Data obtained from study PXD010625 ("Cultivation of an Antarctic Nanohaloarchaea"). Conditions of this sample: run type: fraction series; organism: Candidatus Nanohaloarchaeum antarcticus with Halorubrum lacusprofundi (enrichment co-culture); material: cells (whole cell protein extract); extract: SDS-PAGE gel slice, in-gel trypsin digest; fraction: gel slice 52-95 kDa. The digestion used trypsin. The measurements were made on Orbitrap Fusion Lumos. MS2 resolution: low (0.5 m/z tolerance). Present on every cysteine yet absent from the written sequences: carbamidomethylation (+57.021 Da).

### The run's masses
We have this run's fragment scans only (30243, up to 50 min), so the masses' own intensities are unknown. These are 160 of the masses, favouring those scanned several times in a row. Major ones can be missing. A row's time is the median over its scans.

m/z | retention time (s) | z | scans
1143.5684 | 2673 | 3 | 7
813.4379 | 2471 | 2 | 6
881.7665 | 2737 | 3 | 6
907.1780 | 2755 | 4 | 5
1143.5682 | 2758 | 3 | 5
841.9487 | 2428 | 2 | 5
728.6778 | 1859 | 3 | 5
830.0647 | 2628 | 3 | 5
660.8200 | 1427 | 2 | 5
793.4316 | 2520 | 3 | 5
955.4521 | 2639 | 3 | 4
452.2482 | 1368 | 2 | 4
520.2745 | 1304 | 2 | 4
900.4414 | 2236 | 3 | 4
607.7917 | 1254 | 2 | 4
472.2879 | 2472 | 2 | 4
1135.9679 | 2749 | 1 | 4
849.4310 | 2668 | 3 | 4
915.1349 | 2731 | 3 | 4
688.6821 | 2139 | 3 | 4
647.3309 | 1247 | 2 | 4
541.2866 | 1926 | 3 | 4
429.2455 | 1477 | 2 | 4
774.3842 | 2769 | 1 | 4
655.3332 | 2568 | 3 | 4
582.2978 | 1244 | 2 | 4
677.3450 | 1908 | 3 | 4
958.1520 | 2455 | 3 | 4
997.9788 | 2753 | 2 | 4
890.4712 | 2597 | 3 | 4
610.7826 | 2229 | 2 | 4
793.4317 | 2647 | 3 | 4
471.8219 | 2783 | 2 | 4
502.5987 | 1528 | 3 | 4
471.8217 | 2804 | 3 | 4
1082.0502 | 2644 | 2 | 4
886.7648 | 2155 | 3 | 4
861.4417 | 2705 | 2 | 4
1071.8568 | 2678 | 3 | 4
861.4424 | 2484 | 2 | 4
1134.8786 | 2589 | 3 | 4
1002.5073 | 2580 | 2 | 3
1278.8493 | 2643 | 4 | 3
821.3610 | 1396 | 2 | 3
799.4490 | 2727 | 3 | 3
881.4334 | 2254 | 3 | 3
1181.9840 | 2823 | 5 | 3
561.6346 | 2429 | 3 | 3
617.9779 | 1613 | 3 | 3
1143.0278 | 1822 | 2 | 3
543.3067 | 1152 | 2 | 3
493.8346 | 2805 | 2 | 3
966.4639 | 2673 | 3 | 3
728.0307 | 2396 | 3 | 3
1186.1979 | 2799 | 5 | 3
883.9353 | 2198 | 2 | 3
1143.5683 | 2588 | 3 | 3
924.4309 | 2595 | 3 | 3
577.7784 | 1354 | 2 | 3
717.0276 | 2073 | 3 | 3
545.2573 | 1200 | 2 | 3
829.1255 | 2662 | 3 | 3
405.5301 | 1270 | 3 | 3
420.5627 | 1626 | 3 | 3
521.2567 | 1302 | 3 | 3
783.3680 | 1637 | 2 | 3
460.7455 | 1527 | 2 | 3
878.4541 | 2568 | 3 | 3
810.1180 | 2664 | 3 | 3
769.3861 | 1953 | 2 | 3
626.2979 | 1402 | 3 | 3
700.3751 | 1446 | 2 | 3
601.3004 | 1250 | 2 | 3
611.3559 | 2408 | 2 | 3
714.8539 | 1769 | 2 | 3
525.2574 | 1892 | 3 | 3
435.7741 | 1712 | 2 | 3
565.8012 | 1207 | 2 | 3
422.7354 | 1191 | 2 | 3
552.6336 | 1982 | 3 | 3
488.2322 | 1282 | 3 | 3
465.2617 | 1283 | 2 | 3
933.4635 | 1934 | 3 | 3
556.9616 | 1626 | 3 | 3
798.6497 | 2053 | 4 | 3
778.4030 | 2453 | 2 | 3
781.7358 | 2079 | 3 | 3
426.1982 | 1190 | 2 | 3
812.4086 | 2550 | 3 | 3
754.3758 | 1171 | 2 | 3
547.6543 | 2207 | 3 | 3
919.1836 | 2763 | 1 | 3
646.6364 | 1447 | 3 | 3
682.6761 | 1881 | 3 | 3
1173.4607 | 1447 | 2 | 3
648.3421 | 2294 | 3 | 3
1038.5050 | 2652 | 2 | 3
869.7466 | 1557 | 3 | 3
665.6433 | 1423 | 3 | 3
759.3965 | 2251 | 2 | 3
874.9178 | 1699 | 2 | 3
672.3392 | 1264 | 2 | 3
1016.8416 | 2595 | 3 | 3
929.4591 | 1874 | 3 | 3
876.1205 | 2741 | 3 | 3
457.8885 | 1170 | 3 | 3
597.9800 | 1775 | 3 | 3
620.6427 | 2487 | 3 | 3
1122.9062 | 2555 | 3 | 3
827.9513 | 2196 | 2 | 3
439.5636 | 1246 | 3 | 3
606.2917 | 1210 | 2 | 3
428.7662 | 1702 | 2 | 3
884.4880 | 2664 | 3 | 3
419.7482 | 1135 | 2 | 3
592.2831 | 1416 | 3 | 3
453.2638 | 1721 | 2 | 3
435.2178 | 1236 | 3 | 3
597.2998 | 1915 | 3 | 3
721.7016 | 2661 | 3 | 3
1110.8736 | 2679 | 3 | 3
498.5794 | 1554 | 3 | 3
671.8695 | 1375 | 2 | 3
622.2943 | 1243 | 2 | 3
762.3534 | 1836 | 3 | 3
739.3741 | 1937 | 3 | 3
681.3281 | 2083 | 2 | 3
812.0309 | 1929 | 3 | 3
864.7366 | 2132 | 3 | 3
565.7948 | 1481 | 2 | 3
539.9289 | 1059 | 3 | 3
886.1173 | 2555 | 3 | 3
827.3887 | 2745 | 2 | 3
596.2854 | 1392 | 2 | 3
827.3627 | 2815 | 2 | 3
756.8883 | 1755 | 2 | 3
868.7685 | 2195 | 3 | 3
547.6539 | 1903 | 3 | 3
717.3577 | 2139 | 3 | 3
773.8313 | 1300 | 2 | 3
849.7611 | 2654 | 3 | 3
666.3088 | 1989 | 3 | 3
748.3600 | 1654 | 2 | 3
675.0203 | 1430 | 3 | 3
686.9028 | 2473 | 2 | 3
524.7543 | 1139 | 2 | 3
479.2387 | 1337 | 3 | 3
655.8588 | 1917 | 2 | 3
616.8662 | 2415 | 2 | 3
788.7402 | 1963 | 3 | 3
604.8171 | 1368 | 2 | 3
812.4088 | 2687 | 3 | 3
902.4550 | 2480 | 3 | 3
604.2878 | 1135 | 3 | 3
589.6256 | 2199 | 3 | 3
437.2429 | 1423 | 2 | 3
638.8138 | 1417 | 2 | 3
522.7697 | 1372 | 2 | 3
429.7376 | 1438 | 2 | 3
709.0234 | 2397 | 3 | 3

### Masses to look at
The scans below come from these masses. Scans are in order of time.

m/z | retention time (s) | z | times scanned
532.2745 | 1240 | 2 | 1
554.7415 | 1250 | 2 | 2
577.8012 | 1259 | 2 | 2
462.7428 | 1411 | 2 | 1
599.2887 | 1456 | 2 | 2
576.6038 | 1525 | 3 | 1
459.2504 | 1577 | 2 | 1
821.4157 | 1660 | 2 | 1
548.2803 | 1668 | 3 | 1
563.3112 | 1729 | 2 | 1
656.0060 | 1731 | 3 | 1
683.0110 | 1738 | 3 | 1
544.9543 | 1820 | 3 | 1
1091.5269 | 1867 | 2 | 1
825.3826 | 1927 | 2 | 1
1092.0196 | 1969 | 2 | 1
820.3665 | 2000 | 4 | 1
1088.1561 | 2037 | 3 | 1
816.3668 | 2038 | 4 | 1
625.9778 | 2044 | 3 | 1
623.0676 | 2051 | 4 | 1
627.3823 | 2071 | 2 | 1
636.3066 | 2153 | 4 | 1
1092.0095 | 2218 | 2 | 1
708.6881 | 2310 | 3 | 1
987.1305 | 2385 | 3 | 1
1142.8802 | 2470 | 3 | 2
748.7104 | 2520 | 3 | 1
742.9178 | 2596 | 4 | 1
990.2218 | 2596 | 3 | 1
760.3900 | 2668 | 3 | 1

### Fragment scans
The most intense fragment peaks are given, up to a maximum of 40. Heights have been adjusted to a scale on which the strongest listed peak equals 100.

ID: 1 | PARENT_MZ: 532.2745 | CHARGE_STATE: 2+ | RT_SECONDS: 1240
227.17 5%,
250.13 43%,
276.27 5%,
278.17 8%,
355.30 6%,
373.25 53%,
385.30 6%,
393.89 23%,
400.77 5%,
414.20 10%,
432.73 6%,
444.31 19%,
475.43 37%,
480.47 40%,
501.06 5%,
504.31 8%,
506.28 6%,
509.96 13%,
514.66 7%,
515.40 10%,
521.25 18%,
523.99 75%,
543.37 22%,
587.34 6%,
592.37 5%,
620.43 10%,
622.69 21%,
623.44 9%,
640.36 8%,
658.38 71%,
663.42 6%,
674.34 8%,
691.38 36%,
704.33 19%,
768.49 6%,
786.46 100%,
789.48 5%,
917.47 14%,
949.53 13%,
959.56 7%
Assignment: NYKDVAPEK
Posterior probability: 99%
Labelled peaks: 250.13 a2; 276.27 y2; 278.17 b2; 355.30 y3-H2O; 373.25 y3; 393.89 y7^2+; 444.31 y4; 475.43 y8^2+; 504.31 b4-NH3; 521.25 b4; 543.37 y5; 592.37 a5; 620.43 b5; 640.36 y6-H2O; 658.38 y6; 663.42 a6; 674.34 b6-NH3; 691.38 b6; 768.49 y7-H2O; 786.46 y7; 917.47 b8; 949.53 y8

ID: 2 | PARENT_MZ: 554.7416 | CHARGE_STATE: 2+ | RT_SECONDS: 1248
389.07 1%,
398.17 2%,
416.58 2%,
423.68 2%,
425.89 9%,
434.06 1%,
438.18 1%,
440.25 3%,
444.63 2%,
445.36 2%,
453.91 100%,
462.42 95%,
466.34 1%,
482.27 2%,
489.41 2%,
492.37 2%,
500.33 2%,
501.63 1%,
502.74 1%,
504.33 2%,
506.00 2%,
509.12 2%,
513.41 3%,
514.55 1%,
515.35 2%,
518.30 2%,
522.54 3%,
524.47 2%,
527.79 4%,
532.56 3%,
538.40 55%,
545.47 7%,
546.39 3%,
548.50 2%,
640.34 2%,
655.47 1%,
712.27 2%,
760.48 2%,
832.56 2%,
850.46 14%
Assignment: none found

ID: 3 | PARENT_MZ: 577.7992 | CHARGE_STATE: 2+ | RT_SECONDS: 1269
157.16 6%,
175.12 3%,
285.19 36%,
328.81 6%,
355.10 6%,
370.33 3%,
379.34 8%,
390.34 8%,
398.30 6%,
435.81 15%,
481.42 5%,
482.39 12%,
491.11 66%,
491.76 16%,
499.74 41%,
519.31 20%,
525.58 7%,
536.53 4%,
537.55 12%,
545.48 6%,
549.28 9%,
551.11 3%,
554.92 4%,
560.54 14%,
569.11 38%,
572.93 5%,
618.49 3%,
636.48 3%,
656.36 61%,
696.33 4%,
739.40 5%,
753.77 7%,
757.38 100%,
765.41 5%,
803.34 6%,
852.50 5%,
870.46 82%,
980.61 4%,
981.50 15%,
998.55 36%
Assignment: GVQLTHENTR
Posterior probability: 99%
Labelled peaks: 175.12 y1; 285.19 b3; 328.81 y5^2+; 370.33 a4; 379.34 y6^2+; 390.34 y3; 398.30 b4; 435.81 y7^2+; 481.42 b5-H2O; 491.11 b9^2+ or y8-H2O^2+; 499.74 y8^2+; 519.31 y4; 549.28 y9^2+; 569.11 precursor-H2O^2+; 618.49 b6-H2O; 636.48 b6; 656.36 y5; 739.40 y6-H2O; 757.38 y6; 765.41 b7; 852.50 y7-H2O; 870.46 y7; 981.50 y8-NH3; 998.55 y8

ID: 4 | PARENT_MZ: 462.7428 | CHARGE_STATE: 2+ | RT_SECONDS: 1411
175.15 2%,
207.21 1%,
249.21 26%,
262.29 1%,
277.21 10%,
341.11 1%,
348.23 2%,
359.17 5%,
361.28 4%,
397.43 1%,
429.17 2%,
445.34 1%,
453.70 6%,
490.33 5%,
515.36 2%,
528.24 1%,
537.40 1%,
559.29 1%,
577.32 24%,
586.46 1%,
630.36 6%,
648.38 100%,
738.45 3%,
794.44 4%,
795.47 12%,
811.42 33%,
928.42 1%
Assignment: LYASEVSR
Posterior probability: 99%
Labelled peaks: 175.15 y1; 249.21 a2; 277.21 b2; 348.23 b3; 361.28 y3; 453.70 precursor-H2O^2+; 490.33 y4; 559.29 y5-H2O; 577.32 y5; 630.36 y6-H2O; 648.38 y6; 794.44 y7-NH3; 811.42 y7

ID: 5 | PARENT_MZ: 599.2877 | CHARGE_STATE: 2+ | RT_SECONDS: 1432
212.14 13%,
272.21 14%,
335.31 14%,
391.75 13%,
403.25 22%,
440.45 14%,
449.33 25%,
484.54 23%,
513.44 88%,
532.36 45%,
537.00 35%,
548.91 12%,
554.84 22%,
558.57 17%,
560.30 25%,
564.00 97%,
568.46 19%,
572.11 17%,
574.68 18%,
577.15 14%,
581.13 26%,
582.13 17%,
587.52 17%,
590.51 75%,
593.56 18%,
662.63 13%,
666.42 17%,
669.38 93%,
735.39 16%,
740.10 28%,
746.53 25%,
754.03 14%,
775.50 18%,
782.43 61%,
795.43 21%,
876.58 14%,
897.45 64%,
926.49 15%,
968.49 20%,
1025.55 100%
Assignment: ATGADLHEMPR
Posterior probability: 99%
Labelled peaks: 212.14 b3-H2O; 272.21 y2; 335.31 y5^2+; 391.75 y6^2+; 403.25 y3; 440.45 y7-H2O^2+; 449.33 y7^2+; 513.44 y9^2+; 532.36 y4; 564.00 y10^2+; 590.51 precursor-H2O^2+; 666.42 b7; 669.38 y5; 782.43 y6; 795.43 b8; 897.45 y7; 926.49 b9; 968.49 y8; 1025.55 y9

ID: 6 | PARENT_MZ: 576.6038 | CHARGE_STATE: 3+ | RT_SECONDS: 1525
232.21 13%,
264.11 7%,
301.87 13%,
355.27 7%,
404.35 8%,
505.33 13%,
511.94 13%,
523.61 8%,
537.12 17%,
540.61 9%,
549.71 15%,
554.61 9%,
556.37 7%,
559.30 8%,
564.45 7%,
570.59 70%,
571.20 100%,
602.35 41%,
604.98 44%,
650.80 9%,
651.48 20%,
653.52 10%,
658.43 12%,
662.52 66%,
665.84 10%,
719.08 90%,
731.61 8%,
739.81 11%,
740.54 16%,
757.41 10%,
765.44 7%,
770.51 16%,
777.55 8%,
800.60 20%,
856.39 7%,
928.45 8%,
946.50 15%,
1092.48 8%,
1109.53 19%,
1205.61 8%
Assignment: QYLDADRTYPTGDGR
Posterior probability: 99%
Labelled peaks: 232.21 y2; 264.11 a2; 301.87 y6^2+; 404.35 y4; 505.33 y5; 511.94 y9^2+; 570.59 precursor-H2O^3+; 602.35 y6; 604.98 y11^2+; 653.52 y12-H2O^2+; 662.52 y12^2+; 719.08 y13^2+; 739.81 b13-H2O^2+; 765.44 y7; 777.55 b14^2+; 800.60 y14^2+; 946.50 b8-NH3; 1109.53 b9-NH3; 1205.61 b10-H2O

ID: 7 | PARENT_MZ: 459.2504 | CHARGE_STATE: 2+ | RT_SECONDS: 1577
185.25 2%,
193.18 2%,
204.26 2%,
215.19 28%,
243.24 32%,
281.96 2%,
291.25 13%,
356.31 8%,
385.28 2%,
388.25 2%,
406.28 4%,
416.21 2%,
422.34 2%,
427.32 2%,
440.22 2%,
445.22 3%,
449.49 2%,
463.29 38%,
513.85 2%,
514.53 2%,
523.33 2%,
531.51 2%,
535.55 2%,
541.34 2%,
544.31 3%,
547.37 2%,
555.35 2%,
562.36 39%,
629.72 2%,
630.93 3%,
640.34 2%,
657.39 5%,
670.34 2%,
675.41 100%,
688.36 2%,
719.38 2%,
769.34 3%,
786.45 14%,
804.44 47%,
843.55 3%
Assignment: IELVGDSGK
Posterior probability: 99%
Labelled peaks: 204.26 y2; 215.19 a2; 243.24 b2; 281.96 y6^2+; 291.25 y3; 356.31 b3; 388.25 y4-H2O; 406.28 y4; 427.32 a4; 445.22 y5-H2O; 463.29 y5; 544.31 y6-H2O; 562.36 y6; 657.39 y7-H2O; 675.41 y7; 786.45 y8-H2O; 804.44 y8

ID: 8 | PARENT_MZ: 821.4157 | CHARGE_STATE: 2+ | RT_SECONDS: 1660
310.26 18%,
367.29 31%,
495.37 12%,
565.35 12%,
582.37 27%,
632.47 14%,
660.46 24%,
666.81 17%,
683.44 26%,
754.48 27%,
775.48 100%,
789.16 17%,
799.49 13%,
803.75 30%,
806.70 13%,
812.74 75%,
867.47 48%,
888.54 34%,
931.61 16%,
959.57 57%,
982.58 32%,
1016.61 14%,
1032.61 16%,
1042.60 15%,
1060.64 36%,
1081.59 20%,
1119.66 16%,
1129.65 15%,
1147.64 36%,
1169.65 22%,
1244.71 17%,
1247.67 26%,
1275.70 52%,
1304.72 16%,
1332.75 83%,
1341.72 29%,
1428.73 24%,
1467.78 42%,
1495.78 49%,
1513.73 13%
Assignment: GRSPYVDLATSQGYK
Posterior probability: 99%
Labelled peaks: 310.26 y2; 367.29 y3; 495.37 y4; 565.35 y5-NH3; 582.37 y5; 632.47 a6; 660.46 b6; 683.44 y6; 754.48 y7; 775.48 b7; 812.74 precursor-H2O^2+; 867.47 y8; 888.54 b8; 931.61 a9; 959.57 b9; 982.58 y9; 1032.61 a10; 1042.60 b10-H2O; 1060.64 b10; 1081.59 y10; 1119.66 a11; 1129.65 b11-H2O; 1147.64 b11; 1244.71 y11; 1275.70 b12; 1304.72 a13; 1332.75 b13; 1341.72 y12; 1428.73 y13; 1495.78 b14

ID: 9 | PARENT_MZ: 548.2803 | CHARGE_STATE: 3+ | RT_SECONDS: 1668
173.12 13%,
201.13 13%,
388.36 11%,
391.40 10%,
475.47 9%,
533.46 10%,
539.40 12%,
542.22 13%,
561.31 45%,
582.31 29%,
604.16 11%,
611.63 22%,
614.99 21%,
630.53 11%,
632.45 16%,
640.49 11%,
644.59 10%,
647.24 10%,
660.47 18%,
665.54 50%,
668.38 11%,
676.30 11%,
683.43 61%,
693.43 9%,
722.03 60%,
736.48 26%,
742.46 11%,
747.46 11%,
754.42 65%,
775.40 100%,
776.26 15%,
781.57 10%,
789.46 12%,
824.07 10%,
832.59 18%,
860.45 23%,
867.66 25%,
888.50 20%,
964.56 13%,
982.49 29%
Assignment: GRSPYVDLATSQGYK with an M+1 precursor
Posterior probability: 90%
Labelled peaks: 388.36 b7^2+; 542.22 precursor-H2O^3+; 561.31 b5; 582.31 y5; 660.47 b6; 683.43 y6; 754.42 y7; 775.40 b7; 776.26 b7 isotope; 888.50 b8; 982.49 y9

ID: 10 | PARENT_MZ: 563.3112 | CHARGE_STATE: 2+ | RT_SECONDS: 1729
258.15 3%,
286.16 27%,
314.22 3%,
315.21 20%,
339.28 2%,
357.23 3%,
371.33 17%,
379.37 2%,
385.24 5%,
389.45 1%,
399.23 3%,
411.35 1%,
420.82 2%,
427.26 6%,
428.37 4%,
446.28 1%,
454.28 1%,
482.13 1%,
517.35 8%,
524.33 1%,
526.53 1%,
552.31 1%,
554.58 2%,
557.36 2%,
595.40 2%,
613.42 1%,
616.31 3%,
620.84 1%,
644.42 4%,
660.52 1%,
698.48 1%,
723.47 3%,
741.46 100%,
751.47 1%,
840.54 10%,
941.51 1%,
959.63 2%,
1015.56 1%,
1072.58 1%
Assignment: GDIVPSEIPAK
Posterior probability: 99%
Labelled peaks: 258.15 a3; 286.16 b3; 315.21 y3; 357.23 a4; 371.33 y7^2+; 385.24 b4; 554.58 precursor-H2O^2+; 644.42 y6; 723.47 y7-H2O; 741.46 y7; 840.54 y8

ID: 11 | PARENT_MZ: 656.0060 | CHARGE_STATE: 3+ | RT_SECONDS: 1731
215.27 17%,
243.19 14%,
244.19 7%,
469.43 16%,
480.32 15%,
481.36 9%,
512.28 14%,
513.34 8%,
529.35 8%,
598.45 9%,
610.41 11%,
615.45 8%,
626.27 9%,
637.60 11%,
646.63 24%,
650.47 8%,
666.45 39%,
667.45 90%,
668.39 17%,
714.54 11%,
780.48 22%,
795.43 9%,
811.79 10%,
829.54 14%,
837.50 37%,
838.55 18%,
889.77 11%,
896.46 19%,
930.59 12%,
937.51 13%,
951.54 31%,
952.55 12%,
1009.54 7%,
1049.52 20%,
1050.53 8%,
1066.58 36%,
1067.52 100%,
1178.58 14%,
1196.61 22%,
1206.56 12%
Assignment: YEVHHGVDVTDGAIIAAAK
Posterior probability: 90%
Labelled peaks: 469.43 b8^2+; 480.32 y15^3+; 529.35 b4; 646.63 b12-H2O^2+; 666.45 b5; 714.54 y8; 829.54 y9; 837.50 y17^2+; 930.59 y10; 937.51 b8

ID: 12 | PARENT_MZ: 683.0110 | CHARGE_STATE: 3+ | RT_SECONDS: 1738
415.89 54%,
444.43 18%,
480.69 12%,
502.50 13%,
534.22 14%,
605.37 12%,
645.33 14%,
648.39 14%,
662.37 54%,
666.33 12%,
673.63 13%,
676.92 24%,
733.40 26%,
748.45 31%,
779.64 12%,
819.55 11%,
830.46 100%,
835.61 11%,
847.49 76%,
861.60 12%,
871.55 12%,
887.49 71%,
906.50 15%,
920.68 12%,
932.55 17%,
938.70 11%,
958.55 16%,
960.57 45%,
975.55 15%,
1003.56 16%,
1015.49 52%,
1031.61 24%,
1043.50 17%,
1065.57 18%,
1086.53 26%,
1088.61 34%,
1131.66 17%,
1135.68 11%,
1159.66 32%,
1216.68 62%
Assignment: VDRYDVVIAGAGPAGAQCAR with an M+1 precursor
Posterior probability: 99%
Labelled peaks: 415.89 y8^2+; 444.43 y9^2+; 534.22 y4 or b4; 605.37 y5; 645.33 y6-NH3; 648.39 b13-H2O^2+; 662.37 y6; 676.92 precursor-H2O^3+; 733.40 y7; 748.45 b6; 830.46 y8; 847.49 b7; 887.49 y9; 932.55 a8; 958.55 y10; 960.57 b8; 1003.56 a9; 1015.49 y11; 1031.61 b9; 1086.53 y12; 1088.61 b10; 1159.66 b11; 1216.68 b12

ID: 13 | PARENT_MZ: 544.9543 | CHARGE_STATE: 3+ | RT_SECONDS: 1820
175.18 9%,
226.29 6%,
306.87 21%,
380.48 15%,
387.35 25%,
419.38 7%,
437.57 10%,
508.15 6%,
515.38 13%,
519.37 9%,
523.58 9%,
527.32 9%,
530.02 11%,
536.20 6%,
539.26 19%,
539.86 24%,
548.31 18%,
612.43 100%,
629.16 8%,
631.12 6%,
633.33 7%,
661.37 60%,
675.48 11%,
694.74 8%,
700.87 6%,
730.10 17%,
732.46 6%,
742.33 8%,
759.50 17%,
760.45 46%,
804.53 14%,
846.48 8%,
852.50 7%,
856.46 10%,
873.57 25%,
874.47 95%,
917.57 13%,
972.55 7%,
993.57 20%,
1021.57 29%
Assignment: RFDEIVNFPKPDR
Posterior probability: 99%
Labelled peaks: 175.18 y1; 306.87 y5^2+; 380.48 y6^2+; 387.35 y3; 419.38 b3; 437.57 y7^2+ or b7^2+; 515.38 y4; 539.26 precursor-H2O^3+; 548.31 b4; 612.43 y5; 633.33 a5; 661.37 b5; 730.10 b12^2+ or y12-H2O^2+; 732.46 a6; 759.50 y6; 760.45 b6; 846.48 a7; 856.46 b7-H2O or y7-NH3; 873.57 y7; 874.47 b7; 972.55 y8; 1021.57 b8

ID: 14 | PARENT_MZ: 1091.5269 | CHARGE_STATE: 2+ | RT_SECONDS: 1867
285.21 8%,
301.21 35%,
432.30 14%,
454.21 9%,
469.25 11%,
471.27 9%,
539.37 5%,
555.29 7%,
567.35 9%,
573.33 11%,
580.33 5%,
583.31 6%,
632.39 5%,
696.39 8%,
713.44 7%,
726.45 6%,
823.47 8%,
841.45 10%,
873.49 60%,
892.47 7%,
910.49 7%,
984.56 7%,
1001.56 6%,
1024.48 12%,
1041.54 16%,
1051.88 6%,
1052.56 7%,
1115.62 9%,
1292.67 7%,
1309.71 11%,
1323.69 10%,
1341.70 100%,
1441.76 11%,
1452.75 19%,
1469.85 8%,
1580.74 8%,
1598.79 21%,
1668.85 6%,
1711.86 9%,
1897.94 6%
Assignment: NGLGEIEQPENQPGSSIMPGK
Posterior probability: 85%
Close rivals: NGLGELEQPENQPGSSIMPGK 15%
Labelled peaks, assuming the first: 285.21 b3; 301.21 y3; 432.30 y4; 454.21 b5-NH3; 471.27 b5; 567.35 b6-NH3; 632.39 y6; 696.39 b7-NH3; 713.44 b7; 726.45 y14-H2O^2+; 823.47 b8-H2O; 841.45 b8; 873.49 y9; 910.49 a9; 984.56 y10-NH3; 1001.56 y10; 1115.62 y11; 1292.67 b12-NH3; 1309.71 b12; 1323.69 y13-H2O; 1341.70 y13; 1452.75 y14-NH3; 1469.85 y14; 1580.74 y15-H2O; 1598.79 y15; 1711.86 y16; 1897.94 y18

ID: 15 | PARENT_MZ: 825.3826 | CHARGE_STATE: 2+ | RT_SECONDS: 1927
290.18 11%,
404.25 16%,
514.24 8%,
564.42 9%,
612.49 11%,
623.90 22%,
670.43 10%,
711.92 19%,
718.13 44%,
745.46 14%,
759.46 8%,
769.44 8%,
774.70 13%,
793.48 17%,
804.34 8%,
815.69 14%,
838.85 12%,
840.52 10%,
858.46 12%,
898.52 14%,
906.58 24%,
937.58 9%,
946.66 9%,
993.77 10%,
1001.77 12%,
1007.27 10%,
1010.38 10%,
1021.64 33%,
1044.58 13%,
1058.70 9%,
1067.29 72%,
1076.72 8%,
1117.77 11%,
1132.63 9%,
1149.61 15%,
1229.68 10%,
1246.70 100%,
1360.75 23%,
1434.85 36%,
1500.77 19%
Assignment: CENPQDLNDLYLR
Posterior probability: 99%
Labelled peaks: 290.18 b2; 404.25 b3; 564.42 y4; 623.90 y10^2+; 745.46 y12^2+; 793.48 y6; 906.58 y7; 1021.64 y8; 1132.63 y9-NH3; 1149.61 y9; 1229.68 y10-NH3; 1246.70 y10; 1360.75 y11

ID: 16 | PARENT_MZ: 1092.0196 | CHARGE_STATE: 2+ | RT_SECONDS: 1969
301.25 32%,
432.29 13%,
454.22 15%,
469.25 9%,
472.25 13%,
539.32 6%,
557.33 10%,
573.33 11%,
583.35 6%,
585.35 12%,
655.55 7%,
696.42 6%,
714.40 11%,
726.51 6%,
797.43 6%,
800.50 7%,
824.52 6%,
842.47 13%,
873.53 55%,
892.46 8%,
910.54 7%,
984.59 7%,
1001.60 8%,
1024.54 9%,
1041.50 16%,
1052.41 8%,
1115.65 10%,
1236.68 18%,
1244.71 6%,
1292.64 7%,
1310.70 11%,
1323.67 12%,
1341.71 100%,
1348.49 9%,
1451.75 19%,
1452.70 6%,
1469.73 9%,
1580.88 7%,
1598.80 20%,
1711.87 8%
Against scan 14, this peptide measures about 0.99 Da heavier. The peaks in common include that scan's y4, y9, y10, y11, y13, y14, y15 and y16.
Assignment: N[Deamidated]GLGEIEQPENQPGSSIMPGK
Posterior probability: 65%
Close rivals: N[Deamidated]GLGELEQPENQPGSSIMPGK 30%
Labelled peaks, assuming the first: 301.25 y3; 432.29 y4; 454.22 b5-H2O; 472.25 b5; 557.33 a6; 585.35 b6; 696.42 b7-H2O; 714.40 b7; 726.51 y14-H2O^2+; 824.52 b8-H2O; 842.47 b8; 873.53 y9; 984.59 y10-NH3; 1001.60 y10; 1115.65 y11; 1244.71 y12; 1292.64 b12-H2O; 1310.70 b12; 1323.67 y13-H2O; 1341.71 y13; 1451.75 y14-H2O; 1469.73 y14; 1580.88 y15-H2O; 1598.80 y15; 1711.87 y16

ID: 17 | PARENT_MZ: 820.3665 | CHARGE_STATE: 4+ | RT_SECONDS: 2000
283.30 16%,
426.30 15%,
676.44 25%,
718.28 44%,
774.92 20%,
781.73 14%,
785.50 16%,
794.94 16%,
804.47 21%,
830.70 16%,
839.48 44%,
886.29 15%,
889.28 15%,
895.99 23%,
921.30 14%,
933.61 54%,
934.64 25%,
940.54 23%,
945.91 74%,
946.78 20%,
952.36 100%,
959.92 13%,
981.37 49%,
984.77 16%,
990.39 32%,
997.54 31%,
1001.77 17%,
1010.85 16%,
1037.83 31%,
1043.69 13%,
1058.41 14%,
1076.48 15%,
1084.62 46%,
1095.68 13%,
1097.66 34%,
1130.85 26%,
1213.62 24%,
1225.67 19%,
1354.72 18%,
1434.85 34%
Assignment: M[Oxidation]YDPEELDAIRDAKESWESGTYGETVDR
Posterior probability: 90%
Labelled peaks: 426.30 b3; 676.44 y6; 839.48 y7; 940.54 y8; 990.39 y26^3+; 997.54 y9; 1043.69 y18^2+; 1084.62 y10; 1213.62 y11

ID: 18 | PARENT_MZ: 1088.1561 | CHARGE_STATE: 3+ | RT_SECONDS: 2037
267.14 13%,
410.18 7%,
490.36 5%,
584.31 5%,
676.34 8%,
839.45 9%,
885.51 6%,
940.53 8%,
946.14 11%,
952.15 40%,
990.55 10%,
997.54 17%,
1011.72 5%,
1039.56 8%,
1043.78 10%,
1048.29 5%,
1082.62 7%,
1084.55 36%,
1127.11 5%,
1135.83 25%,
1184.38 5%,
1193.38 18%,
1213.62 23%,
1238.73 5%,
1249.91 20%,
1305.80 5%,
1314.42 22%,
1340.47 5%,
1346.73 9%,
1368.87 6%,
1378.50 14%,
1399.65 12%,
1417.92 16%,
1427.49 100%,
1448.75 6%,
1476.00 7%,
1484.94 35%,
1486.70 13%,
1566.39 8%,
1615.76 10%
Compared with scan 17, the neutral mass is about 15.99 Da lighter. Recurring here: scan 17's y6, y7, y8, y9, y10, y11, y18^2+ and y26^3+. Shifted by that mass: that scan's b3 to 410.18.
Assignment: MYDPEELDAIRDAKESWESGTYGETVDR
Posterior probability: 99%
Labelled peaks: 267.14 a2; 410.18 b3; 490.36 y4; 676.34 y6; 839.45 y7; 940.53 y8; 946.14 y25-H2O^3+ or y25-NH3^3+; 952.15 y25^3+; 990.55 y26^3+; 997.54 y9; 1043.78 y18^2+; 1084.55 y10; 1135.83 y20^2+; 1193.38 y21^2+; 1213.62 y11; 1249.91 y22^2+; 1314.42 y23^2+; 1399.65 y12; 1427.49 y25^2+; 1448.75 b12; 1484.94 y26^2+; 1486.70 y13; 1566.39 y27^2+; 1615.76 y14

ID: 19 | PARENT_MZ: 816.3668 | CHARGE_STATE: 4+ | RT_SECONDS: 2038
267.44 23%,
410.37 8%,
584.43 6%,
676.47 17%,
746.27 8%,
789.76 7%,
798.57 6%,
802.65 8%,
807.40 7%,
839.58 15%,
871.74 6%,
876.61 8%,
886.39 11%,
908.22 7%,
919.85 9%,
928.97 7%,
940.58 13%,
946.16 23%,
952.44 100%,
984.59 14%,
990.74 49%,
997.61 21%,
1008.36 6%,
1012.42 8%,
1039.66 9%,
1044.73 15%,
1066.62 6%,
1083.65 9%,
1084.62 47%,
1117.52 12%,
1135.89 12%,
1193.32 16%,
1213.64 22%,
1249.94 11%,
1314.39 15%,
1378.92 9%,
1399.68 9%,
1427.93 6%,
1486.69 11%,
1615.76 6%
Same neutral mass as scan 18, in a different charge state and at about the same time. Shared peaks include that scan's y11, y12, y13, y14, y20^2+, y21^2+, y22^2+ and y23^2+.
Assignment: MYDPEELDAIRDAKESWESGTYGETVDR
Posterior probability: 99%
Labelled peaks: 410.37 b3; 676.47 y6; 839.58 y7; 908.22 y16^2+; 940.58 y8; 997.61 y9; 1044.73 y27^3+; 1066.62 y10-H2O; 1084.62 y10; 1135.89 y20^2+; 1193.32 y21^2+; 1213.64 y11; 1249.94 y22^2+; 1314.39 y23^2+; 1378.92 y24^2+; 1399.68 y12; 1486.69 y13; 1615.76 y14

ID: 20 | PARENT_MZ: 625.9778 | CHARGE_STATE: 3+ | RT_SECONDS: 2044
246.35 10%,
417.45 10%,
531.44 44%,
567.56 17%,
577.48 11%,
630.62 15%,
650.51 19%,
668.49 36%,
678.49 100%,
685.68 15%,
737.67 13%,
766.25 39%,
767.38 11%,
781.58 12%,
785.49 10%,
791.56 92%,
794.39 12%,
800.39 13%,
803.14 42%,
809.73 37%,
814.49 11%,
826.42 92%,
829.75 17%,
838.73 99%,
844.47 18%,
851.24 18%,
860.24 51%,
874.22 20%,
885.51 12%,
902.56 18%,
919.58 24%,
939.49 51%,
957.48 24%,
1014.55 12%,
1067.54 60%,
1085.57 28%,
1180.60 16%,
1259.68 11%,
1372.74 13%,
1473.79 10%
Assignment: EAAADRDDLQLFNLER
Posterior probability: 99%
Labelled peaks: 417.45 y3; 531.44 y4; 678.49 y5; 791.56 y6; 803.14 y13^2+; 826.42 b8-H2O; 829.75 y14-H2O^2+; 838.73 y14^2+; 844.47 b8; 874.22 y15^2+; 902.56 y7-NH3; 919.58 y7; 939.49 b9-H2O; 957.48 b9; 1067.54 b10-H2O; 1085.57 b10; 1180.60 b11-H2O

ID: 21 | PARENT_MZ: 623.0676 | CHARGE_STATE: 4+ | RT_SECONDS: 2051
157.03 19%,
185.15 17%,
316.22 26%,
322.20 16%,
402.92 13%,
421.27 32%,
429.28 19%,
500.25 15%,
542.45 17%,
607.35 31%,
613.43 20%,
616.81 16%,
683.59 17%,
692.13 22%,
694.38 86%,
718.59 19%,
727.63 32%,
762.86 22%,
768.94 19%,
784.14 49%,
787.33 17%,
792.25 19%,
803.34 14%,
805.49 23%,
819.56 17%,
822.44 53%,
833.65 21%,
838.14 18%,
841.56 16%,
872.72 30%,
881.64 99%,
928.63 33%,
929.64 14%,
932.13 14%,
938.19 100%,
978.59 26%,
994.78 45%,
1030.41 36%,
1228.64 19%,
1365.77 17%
Assignment: LADEALISTHAHSYGVQSWVFR with an M+2 precursor
Posterior probability: 99%
Labelled peaks: 157.03 y1-H2O or a2; 185.15 b2; 322.20 y2; 421.27 y3; 429.28 b4; 500.25 b5; 607.35 y4; 613.43 b6; 683.59 y11^2+; 694.38 y5; 784.14 b15^2+; 787.33 y13^2+; 792.25 y21^3+; 805.49 y6-NH3; 822.44 y6; 833.65 b16^2+; 838.14 y14^2+; 881.64 y15^2+; 932.13 b18-H2O^2+; 938.19 y16^2+; 978.59 y8; 994.78 y17^2+; 1030.41 y18^2+; 1228.64 y10; 1365.77 y11

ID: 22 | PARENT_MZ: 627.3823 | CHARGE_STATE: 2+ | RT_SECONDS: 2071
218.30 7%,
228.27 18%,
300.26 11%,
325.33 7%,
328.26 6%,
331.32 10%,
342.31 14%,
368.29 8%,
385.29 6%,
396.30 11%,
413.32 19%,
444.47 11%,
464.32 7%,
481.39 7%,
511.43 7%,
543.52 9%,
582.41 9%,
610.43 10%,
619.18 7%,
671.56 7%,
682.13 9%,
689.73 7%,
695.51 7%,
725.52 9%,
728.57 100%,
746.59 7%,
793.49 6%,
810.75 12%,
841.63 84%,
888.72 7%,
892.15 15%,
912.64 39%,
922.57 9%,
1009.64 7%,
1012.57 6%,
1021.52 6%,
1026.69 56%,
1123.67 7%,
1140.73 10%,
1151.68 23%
Assignment: LNNALGQVLLAK
Posterior probability: 99%
Labelled peaks: 218.30 y2; 228.27 b2; 325.33 b3-NH3; 331.32 y3; 342.31 b3; 385.29 a4; 396.30 b4-NH3; 413.32 b4; 444.47 y4; 543.52 y5; 671.56 y6; 728.57 y7; 793.49 b8-NH3; 810.75 b8; 841.63 y8; 912.64 y9; 1009.64 y10-NH3; 1026.69 y10; 1123.67 y11-NH3; 1140.73 y11

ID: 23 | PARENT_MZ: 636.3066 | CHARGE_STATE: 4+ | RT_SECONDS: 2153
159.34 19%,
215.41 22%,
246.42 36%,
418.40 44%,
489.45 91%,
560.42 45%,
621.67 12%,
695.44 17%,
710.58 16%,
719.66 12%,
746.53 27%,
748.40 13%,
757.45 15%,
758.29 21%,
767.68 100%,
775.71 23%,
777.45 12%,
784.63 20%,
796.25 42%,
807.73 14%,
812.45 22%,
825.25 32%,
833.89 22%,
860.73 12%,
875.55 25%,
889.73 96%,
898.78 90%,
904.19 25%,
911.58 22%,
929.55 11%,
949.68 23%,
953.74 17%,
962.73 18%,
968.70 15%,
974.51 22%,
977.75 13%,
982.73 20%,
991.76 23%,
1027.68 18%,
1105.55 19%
Assignment: EISEGKADVVEAAHMVEWAAGDAR with an M+1 precursor
Posterior probability: 99%
Labelled peaks: 159.34 immonium W; 215.41 a2; 246.42 y2; 418.40 y4; 489.45 y5; 560.42 y6; 695.44 y20^3+; 746.53 y7; 757.45 y14^2+; 775.71 b15-H2O^2+; 784.63 b15^2+; 812.45 b8-H2O; 825.25 b16-H2O^2+; 833.89 b16^2+; 875.55 y8; 889.73 b17-H2O^2+; 898.78 b17^2+; 911.58 b9-H2O; 929.55 b9; 949.68 y18^2+; 974.51 y9; 982.73 b18-H2O^2+; 991.76 b18^2+; 1105.55 y10

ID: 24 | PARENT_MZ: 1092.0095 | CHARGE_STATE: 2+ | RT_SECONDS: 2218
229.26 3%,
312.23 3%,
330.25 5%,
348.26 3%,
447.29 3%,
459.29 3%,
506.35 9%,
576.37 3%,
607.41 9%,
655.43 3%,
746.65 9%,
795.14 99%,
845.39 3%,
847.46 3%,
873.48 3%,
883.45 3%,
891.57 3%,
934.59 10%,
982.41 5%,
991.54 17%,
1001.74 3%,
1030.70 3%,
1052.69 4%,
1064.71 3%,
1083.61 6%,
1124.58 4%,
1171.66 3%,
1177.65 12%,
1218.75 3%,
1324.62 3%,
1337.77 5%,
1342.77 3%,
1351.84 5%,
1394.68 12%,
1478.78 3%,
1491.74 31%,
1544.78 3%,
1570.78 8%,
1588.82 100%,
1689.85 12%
Assignment: VETYTPPGCWGPMVTPSFR with an M+1 precursor
Posterior probability: 99%
Labelled peaks: 229.26 b2; 312.23 b3-H2O; 330.25 b3; 506.35 y4; 576.37 b5-H2O; 607.41 y5; 746.65 y13^2+; 795.14 y14^2+; 934.59 y8; 991.54 y9; 1177.65 y10; 1337.77 y11; 1394.68 y12; 1491.74 y13; 1570.78 y14-H2O; 1588.82 y14; 1689.85 y15

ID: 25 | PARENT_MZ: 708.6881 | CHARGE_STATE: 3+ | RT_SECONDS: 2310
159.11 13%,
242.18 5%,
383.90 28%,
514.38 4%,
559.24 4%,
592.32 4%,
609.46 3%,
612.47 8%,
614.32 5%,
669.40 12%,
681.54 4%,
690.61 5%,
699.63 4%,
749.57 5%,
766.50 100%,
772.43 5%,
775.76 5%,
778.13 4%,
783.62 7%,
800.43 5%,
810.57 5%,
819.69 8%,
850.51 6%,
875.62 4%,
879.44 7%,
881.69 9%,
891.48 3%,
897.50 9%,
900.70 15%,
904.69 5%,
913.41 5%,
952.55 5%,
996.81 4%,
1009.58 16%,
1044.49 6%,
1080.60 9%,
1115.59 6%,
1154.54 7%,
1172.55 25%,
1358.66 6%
Assignment: LQSDDPPGSFAGWPGPNLLR
Posterior probability: 99%
Labelled peaks: 159.11 immonium W; 242.18 b2; 383.90 y7^2+; 559.24 b5; 612.47 y5; 614.32 y11^2+; 669.40 y6; 766.50 y7; 783.62 y15^2+; 879.44 b9-H2O; 897.50 b9; 952.55 y8; 1009.58 y9; 1044.49 b10; 1080.60 y10; 1115.59 b11; 1154.54 b12-H2O; 1172.55 b12; 1358.66 b13

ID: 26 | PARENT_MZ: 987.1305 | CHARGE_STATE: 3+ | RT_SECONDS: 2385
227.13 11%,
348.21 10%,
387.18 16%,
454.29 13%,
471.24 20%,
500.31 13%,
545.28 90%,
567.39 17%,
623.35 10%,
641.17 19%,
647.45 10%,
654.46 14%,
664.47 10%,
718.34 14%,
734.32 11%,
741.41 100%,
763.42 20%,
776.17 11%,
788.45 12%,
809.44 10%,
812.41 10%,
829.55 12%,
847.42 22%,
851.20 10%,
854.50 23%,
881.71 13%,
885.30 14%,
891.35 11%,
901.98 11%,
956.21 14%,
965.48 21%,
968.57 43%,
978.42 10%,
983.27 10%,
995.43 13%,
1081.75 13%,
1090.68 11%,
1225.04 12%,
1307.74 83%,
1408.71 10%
Assignment: EAD[Methyl]AVFAEFPEDESTPEINLPVPDDAK
Posterior probability: 60%
Close rivals: E[Methyl]ADAVFAEFPEDESTPEINLPVPDDAK 20%; something else 20%
Labelled peaks, assuming the first: 500.31 b5; 545.28 y5; 647.45 b6; 654.46 y12^2+; 718.34 b7; 741.41 y7; 847.42 b8; 854.50 y8; 968.57 y9; 1081.75 y10; 1307.74 y12; 1408.71 y13

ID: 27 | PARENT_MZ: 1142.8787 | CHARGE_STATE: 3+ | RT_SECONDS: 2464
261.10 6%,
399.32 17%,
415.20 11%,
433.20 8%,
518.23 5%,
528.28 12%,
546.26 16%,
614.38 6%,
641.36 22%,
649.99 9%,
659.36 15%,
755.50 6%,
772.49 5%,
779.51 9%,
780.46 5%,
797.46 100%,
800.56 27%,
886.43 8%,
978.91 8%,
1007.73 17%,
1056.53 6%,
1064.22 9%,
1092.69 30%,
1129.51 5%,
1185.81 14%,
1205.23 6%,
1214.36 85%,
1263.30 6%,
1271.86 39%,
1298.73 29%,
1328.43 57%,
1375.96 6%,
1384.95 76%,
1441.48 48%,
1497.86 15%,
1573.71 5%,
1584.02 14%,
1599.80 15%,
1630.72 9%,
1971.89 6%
Assignment: METALIILDGWGLGGGAGDGEDGETVDPSGRPAGR
Posterior probability: 90%
Labelled peaks: 261.10 b2; 399.32 y8^2+; 415.20 b4-H2O; 433.20 b4; 518.23 a5; 528.28 b5-H2O; 546.26 b5; 641.36 b6-H2O; 649.99 y13^2+; 659.36 b6; 772.49 b7; 779.51 y8-H2O; 797.46 y8; 800.56 y16^2+; 886.43 y18^2+; 978.91 y21^2+; 1007.73 b21^2+ or y22^2+; 1064.22 y23^2+; 1092.69 y24^2+; 1185.81 y25^2+; 1205.23 y26-H2O^2+; 1214.36 y26^2+; 1263.30 y27-NH3^2+; 1271.86 y27^2+; 1298.73 y13; 1328.43 y28^2+; 1384.95 y29^2+; 1441.48 y30^2+; 1497.86 y31^2+; 1584.02 y33^2+; 1599.80 y16

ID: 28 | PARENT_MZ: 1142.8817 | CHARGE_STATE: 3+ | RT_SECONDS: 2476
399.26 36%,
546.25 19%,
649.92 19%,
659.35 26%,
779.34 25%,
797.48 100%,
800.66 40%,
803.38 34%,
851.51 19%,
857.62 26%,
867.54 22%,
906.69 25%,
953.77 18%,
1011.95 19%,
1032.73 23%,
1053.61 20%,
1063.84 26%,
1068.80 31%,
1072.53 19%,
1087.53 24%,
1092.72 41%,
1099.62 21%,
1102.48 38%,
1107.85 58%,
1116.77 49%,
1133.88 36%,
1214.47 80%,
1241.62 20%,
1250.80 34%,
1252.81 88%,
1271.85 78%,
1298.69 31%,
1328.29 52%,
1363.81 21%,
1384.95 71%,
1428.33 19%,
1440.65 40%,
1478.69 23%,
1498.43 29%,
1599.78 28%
Same precursor as scan 27 and at about the same time. The peaks in common include scan 27's y16, y16^2+, y23^2+, y24^2+, y26^2+, y27^2+, y28^2+ and y29^2+.
Assignment: METALIILDGWGLGGGAGDGEDGETVDPSGRPAGR
Posterior probability: 90%
Labelled peaks: 399.26 y8^2+; 546.25 b5; 649.92 y13^2+; 659.35 b6; 779.34 y8-H2O; 797.48 y8; 800.66 y16^2+; 867.54 b8-H2O; 1063.84 y23^2+; 1092.72 y24^2+; 1099.62 y34^3+; 1214.47 y26^2+; 1241.62 y12; 1271.85 y27^2+; 1298.69 y13; 1328.29 y28^2+; 1384.95 y29^2+; 1599.78 y16

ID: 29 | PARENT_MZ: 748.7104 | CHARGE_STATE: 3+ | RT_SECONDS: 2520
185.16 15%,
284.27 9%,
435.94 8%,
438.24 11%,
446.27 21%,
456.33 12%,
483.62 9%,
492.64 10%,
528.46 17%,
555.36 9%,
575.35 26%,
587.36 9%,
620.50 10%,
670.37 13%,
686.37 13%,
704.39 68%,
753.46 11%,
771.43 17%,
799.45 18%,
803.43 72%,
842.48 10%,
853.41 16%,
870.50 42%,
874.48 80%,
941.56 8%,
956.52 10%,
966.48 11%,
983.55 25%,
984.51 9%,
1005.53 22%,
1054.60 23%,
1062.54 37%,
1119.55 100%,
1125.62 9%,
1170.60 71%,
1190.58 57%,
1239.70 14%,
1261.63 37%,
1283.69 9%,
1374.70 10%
Assignment: ALVTAVDEALAAGGMAVEEGVDR
Posterior probability: 99%
Labelled peaks: 185.16 b2; 284.27 b3; 435.94 b9^2+; 446.27 y4; 456.33 b5; 555.36 b6; 575.35 y5; 620.50 b14^2+; 670.37 b7; 704.39 y6; 799.45 b8; 803.43 y7; 842.48 a9; 870.50 b9; 874.48 y8; 983.55 b10; 984.51 b10 isotope; 1005.53 y9; 1054.60 b11; 1062.54 y10; 1119.55 y11; 1125.62 b12; 1190.58 y12; 1239.70 b14; 1261.63 y13; 1374.70 y14

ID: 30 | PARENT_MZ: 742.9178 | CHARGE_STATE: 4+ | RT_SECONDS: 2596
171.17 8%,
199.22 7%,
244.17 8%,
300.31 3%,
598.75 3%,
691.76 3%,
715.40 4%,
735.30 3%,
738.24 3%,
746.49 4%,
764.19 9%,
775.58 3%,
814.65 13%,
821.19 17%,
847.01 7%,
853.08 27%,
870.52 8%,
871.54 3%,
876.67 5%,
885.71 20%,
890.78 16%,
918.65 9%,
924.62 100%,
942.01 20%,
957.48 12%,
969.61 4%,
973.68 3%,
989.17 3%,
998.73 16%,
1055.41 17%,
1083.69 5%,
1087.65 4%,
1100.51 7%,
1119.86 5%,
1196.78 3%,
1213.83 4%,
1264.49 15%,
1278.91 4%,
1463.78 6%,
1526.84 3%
Assignment: VVTLDGFKLLLENGSWLLVRPSGTEPK
Posterior probability: 99%
Labelled peaks: 171.17 a2; 199.22 b2; 244.17 y2; 300.31 b3; 715.40 y7; 735.30 y13^2+; 764.19 y14^2+; 814.65 y22^3+; 821.19 y15^2+; 853.08 y23^3+; 876.67 y16-H2O^2+; 885.71 y16^2+; 890.78 y24^3+; 918.65 y25-H2O^3+ or y25-NH3^3+; 924.62 y25^3+; 942.01 y17^2+; 957.48 y26^3+; 973.68 b9; 998.73 y18^2+; 1055.41 y19^2+; 1083.69 y10; 1196.78 y11; 1278.91 y23^2+; 1526.84 y14

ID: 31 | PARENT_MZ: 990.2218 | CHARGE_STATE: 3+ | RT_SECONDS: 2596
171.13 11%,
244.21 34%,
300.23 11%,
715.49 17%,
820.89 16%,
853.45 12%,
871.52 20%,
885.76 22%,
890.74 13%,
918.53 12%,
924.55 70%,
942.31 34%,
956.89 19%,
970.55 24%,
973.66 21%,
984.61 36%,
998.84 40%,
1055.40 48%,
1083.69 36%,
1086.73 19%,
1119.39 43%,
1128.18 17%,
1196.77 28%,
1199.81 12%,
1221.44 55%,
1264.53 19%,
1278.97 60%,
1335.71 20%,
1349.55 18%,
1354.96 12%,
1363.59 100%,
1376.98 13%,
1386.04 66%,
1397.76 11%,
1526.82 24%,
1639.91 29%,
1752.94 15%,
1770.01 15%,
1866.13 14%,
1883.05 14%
Same neutral mass as scan 30, in a different charge state and at about the same time. Recurring here: scan 30's y15^2+, y16^2+, y17^2+, y18^2+, y19^2+, y23^2+, y24^3+ and y25^3+.
Assignment: VVTLDGFKLLLENGSWLLVRPSGTEPK
Posterior probability: 99%
Labelled peaks: 171.13 a2; 244.21 y2; 300.23 b3; 715.49 y7; 820.89 y15^2+; 871.52 y8; 885.76 y16^2+; 890.74 y24^3+; 918.53 y25-H2O^3+ or y25-NH3^3+; 924.55 y25^3+; 942.31 y17^2+; 970.55 y9; 973.66 b9; 984.61 precursor-H2O^3+; 998.84 y18^2+; 1055.40 y19^2+; 1083.69 y10; 1086.73 b10; 1119.39 y20^2+; 1196.77 y11; 1199.81 b11; 1221.44 y22^2+; 1278.97 y23^2+; 1335.71 y24^2+; 1363.59 b25^2+; 1376.98 y25-H2O^2+; 1386.04 y25^2+; 1526.82 y14; 1752.94 y16-NH3; 1770.01 y16; 1883.05 y17

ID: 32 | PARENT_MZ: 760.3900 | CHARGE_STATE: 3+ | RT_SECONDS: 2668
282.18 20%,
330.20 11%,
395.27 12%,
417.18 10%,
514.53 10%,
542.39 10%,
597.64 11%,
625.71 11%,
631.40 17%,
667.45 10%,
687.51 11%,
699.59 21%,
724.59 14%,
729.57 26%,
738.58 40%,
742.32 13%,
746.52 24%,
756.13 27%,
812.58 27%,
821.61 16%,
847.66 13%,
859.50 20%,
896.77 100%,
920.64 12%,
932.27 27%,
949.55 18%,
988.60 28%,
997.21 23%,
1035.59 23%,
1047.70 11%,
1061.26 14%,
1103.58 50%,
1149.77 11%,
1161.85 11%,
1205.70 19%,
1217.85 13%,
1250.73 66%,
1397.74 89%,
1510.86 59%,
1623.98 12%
Assignment: ASEEAPAIIFFDEIDSIAGKR
Posterior probability: 99%
Labelled peaks: 417.18 b4; 542.39 y14^3+; 625.71 y11^2+; 631.40 y6; 699.59 y12^2+; 746.52 y7; 756.13 y13^2+; 812.58 y14^2+; 859.50 y8; 896.77 y16^2+; 932.27 y17^2+; 988.60 y9; 1061.26 y19^2+; 1103.58 y10; 1250.73 y11; 1397.74 y12; 1510.86 y13; 1623.98 y14

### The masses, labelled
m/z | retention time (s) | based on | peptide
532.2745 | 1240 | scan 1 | NYKDVAPEK
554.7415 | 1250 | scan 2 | unlabelled
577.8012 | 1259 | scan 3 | GVQLTHENTR
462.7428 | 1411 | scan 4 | LYASEVSR
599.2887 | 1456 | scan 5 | ATGADLHEMPR
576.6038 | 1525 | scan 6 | QYLDADRTYPTGDGR
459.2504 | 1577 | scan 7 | IELVGDSGK
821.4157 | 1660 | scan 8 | GRSPYVDLATSQGYK
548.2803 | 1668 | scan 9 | GRSPYVDLATSQGYK with an M+1 precursor
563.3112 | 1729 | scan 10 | GDIVPSEIPAK
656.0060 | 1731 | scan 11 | YEVHHGVDVTDGAIIAAAK
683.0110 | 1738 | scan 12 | VDRYDVVIAGAGPAGAQCAR with an M+1 precursor
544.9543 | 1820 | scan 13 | RFDEIVNFPKPDR
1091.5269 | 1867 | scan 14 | NGLGEIEQPENQPGSSIMPGK
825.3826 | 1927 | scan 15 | CENPQDLNDLYLR
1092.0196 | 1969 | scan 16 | N[Deamidated]GLGEIEQPENQPGSSIMPGK (I or L uncertain)
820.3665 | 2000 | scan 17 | M[Oxidation]YDPEELDAIRDAKESWESGTYGETVDR
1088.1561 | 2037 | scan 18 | MYDPEELDAIRDAKESWESGTYGETVDR
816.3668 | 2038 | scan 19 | MYDPEELDAIRDAKESWESGTYGETVDR
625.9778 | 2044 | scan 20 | EAAADRDDLQLFNLER
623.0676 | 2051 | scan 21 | LADEALISTHAHSYGVQSWVFR with an M+2 precursor
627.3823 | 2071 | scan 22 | LNNALGQVLLAK
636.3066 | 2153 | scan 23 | EISEGKADVVEAAHMVEWAAGDAR with an M+1 precursor
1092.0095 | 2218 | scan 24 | VETYTPPGCWGPMVTPSFR with an M+1 precursor
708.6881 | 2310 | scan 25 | LQSDDPPGSFAGWPGPNLLR
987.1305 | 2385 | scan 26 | EAD[Methyl]AVFAEFPEDESTPEINLPVPDDAK (uncertain)
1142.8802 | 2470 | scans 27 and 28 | METALIILDGWGLGGGAGDGEDGETVDPSGRPAGR
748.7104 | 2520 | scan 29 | ALVTAVDEALAAGGMAVEEGVDR
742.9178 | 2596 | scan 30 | VVTLDGFKLLLENGSWLLVRPSGTEPK
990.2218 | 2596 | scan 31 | VVTLDGFKLLLENGSWLLVRPSGTEPK
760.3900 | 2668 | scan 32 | ASEEAPAIIFFDEIDSIAGKR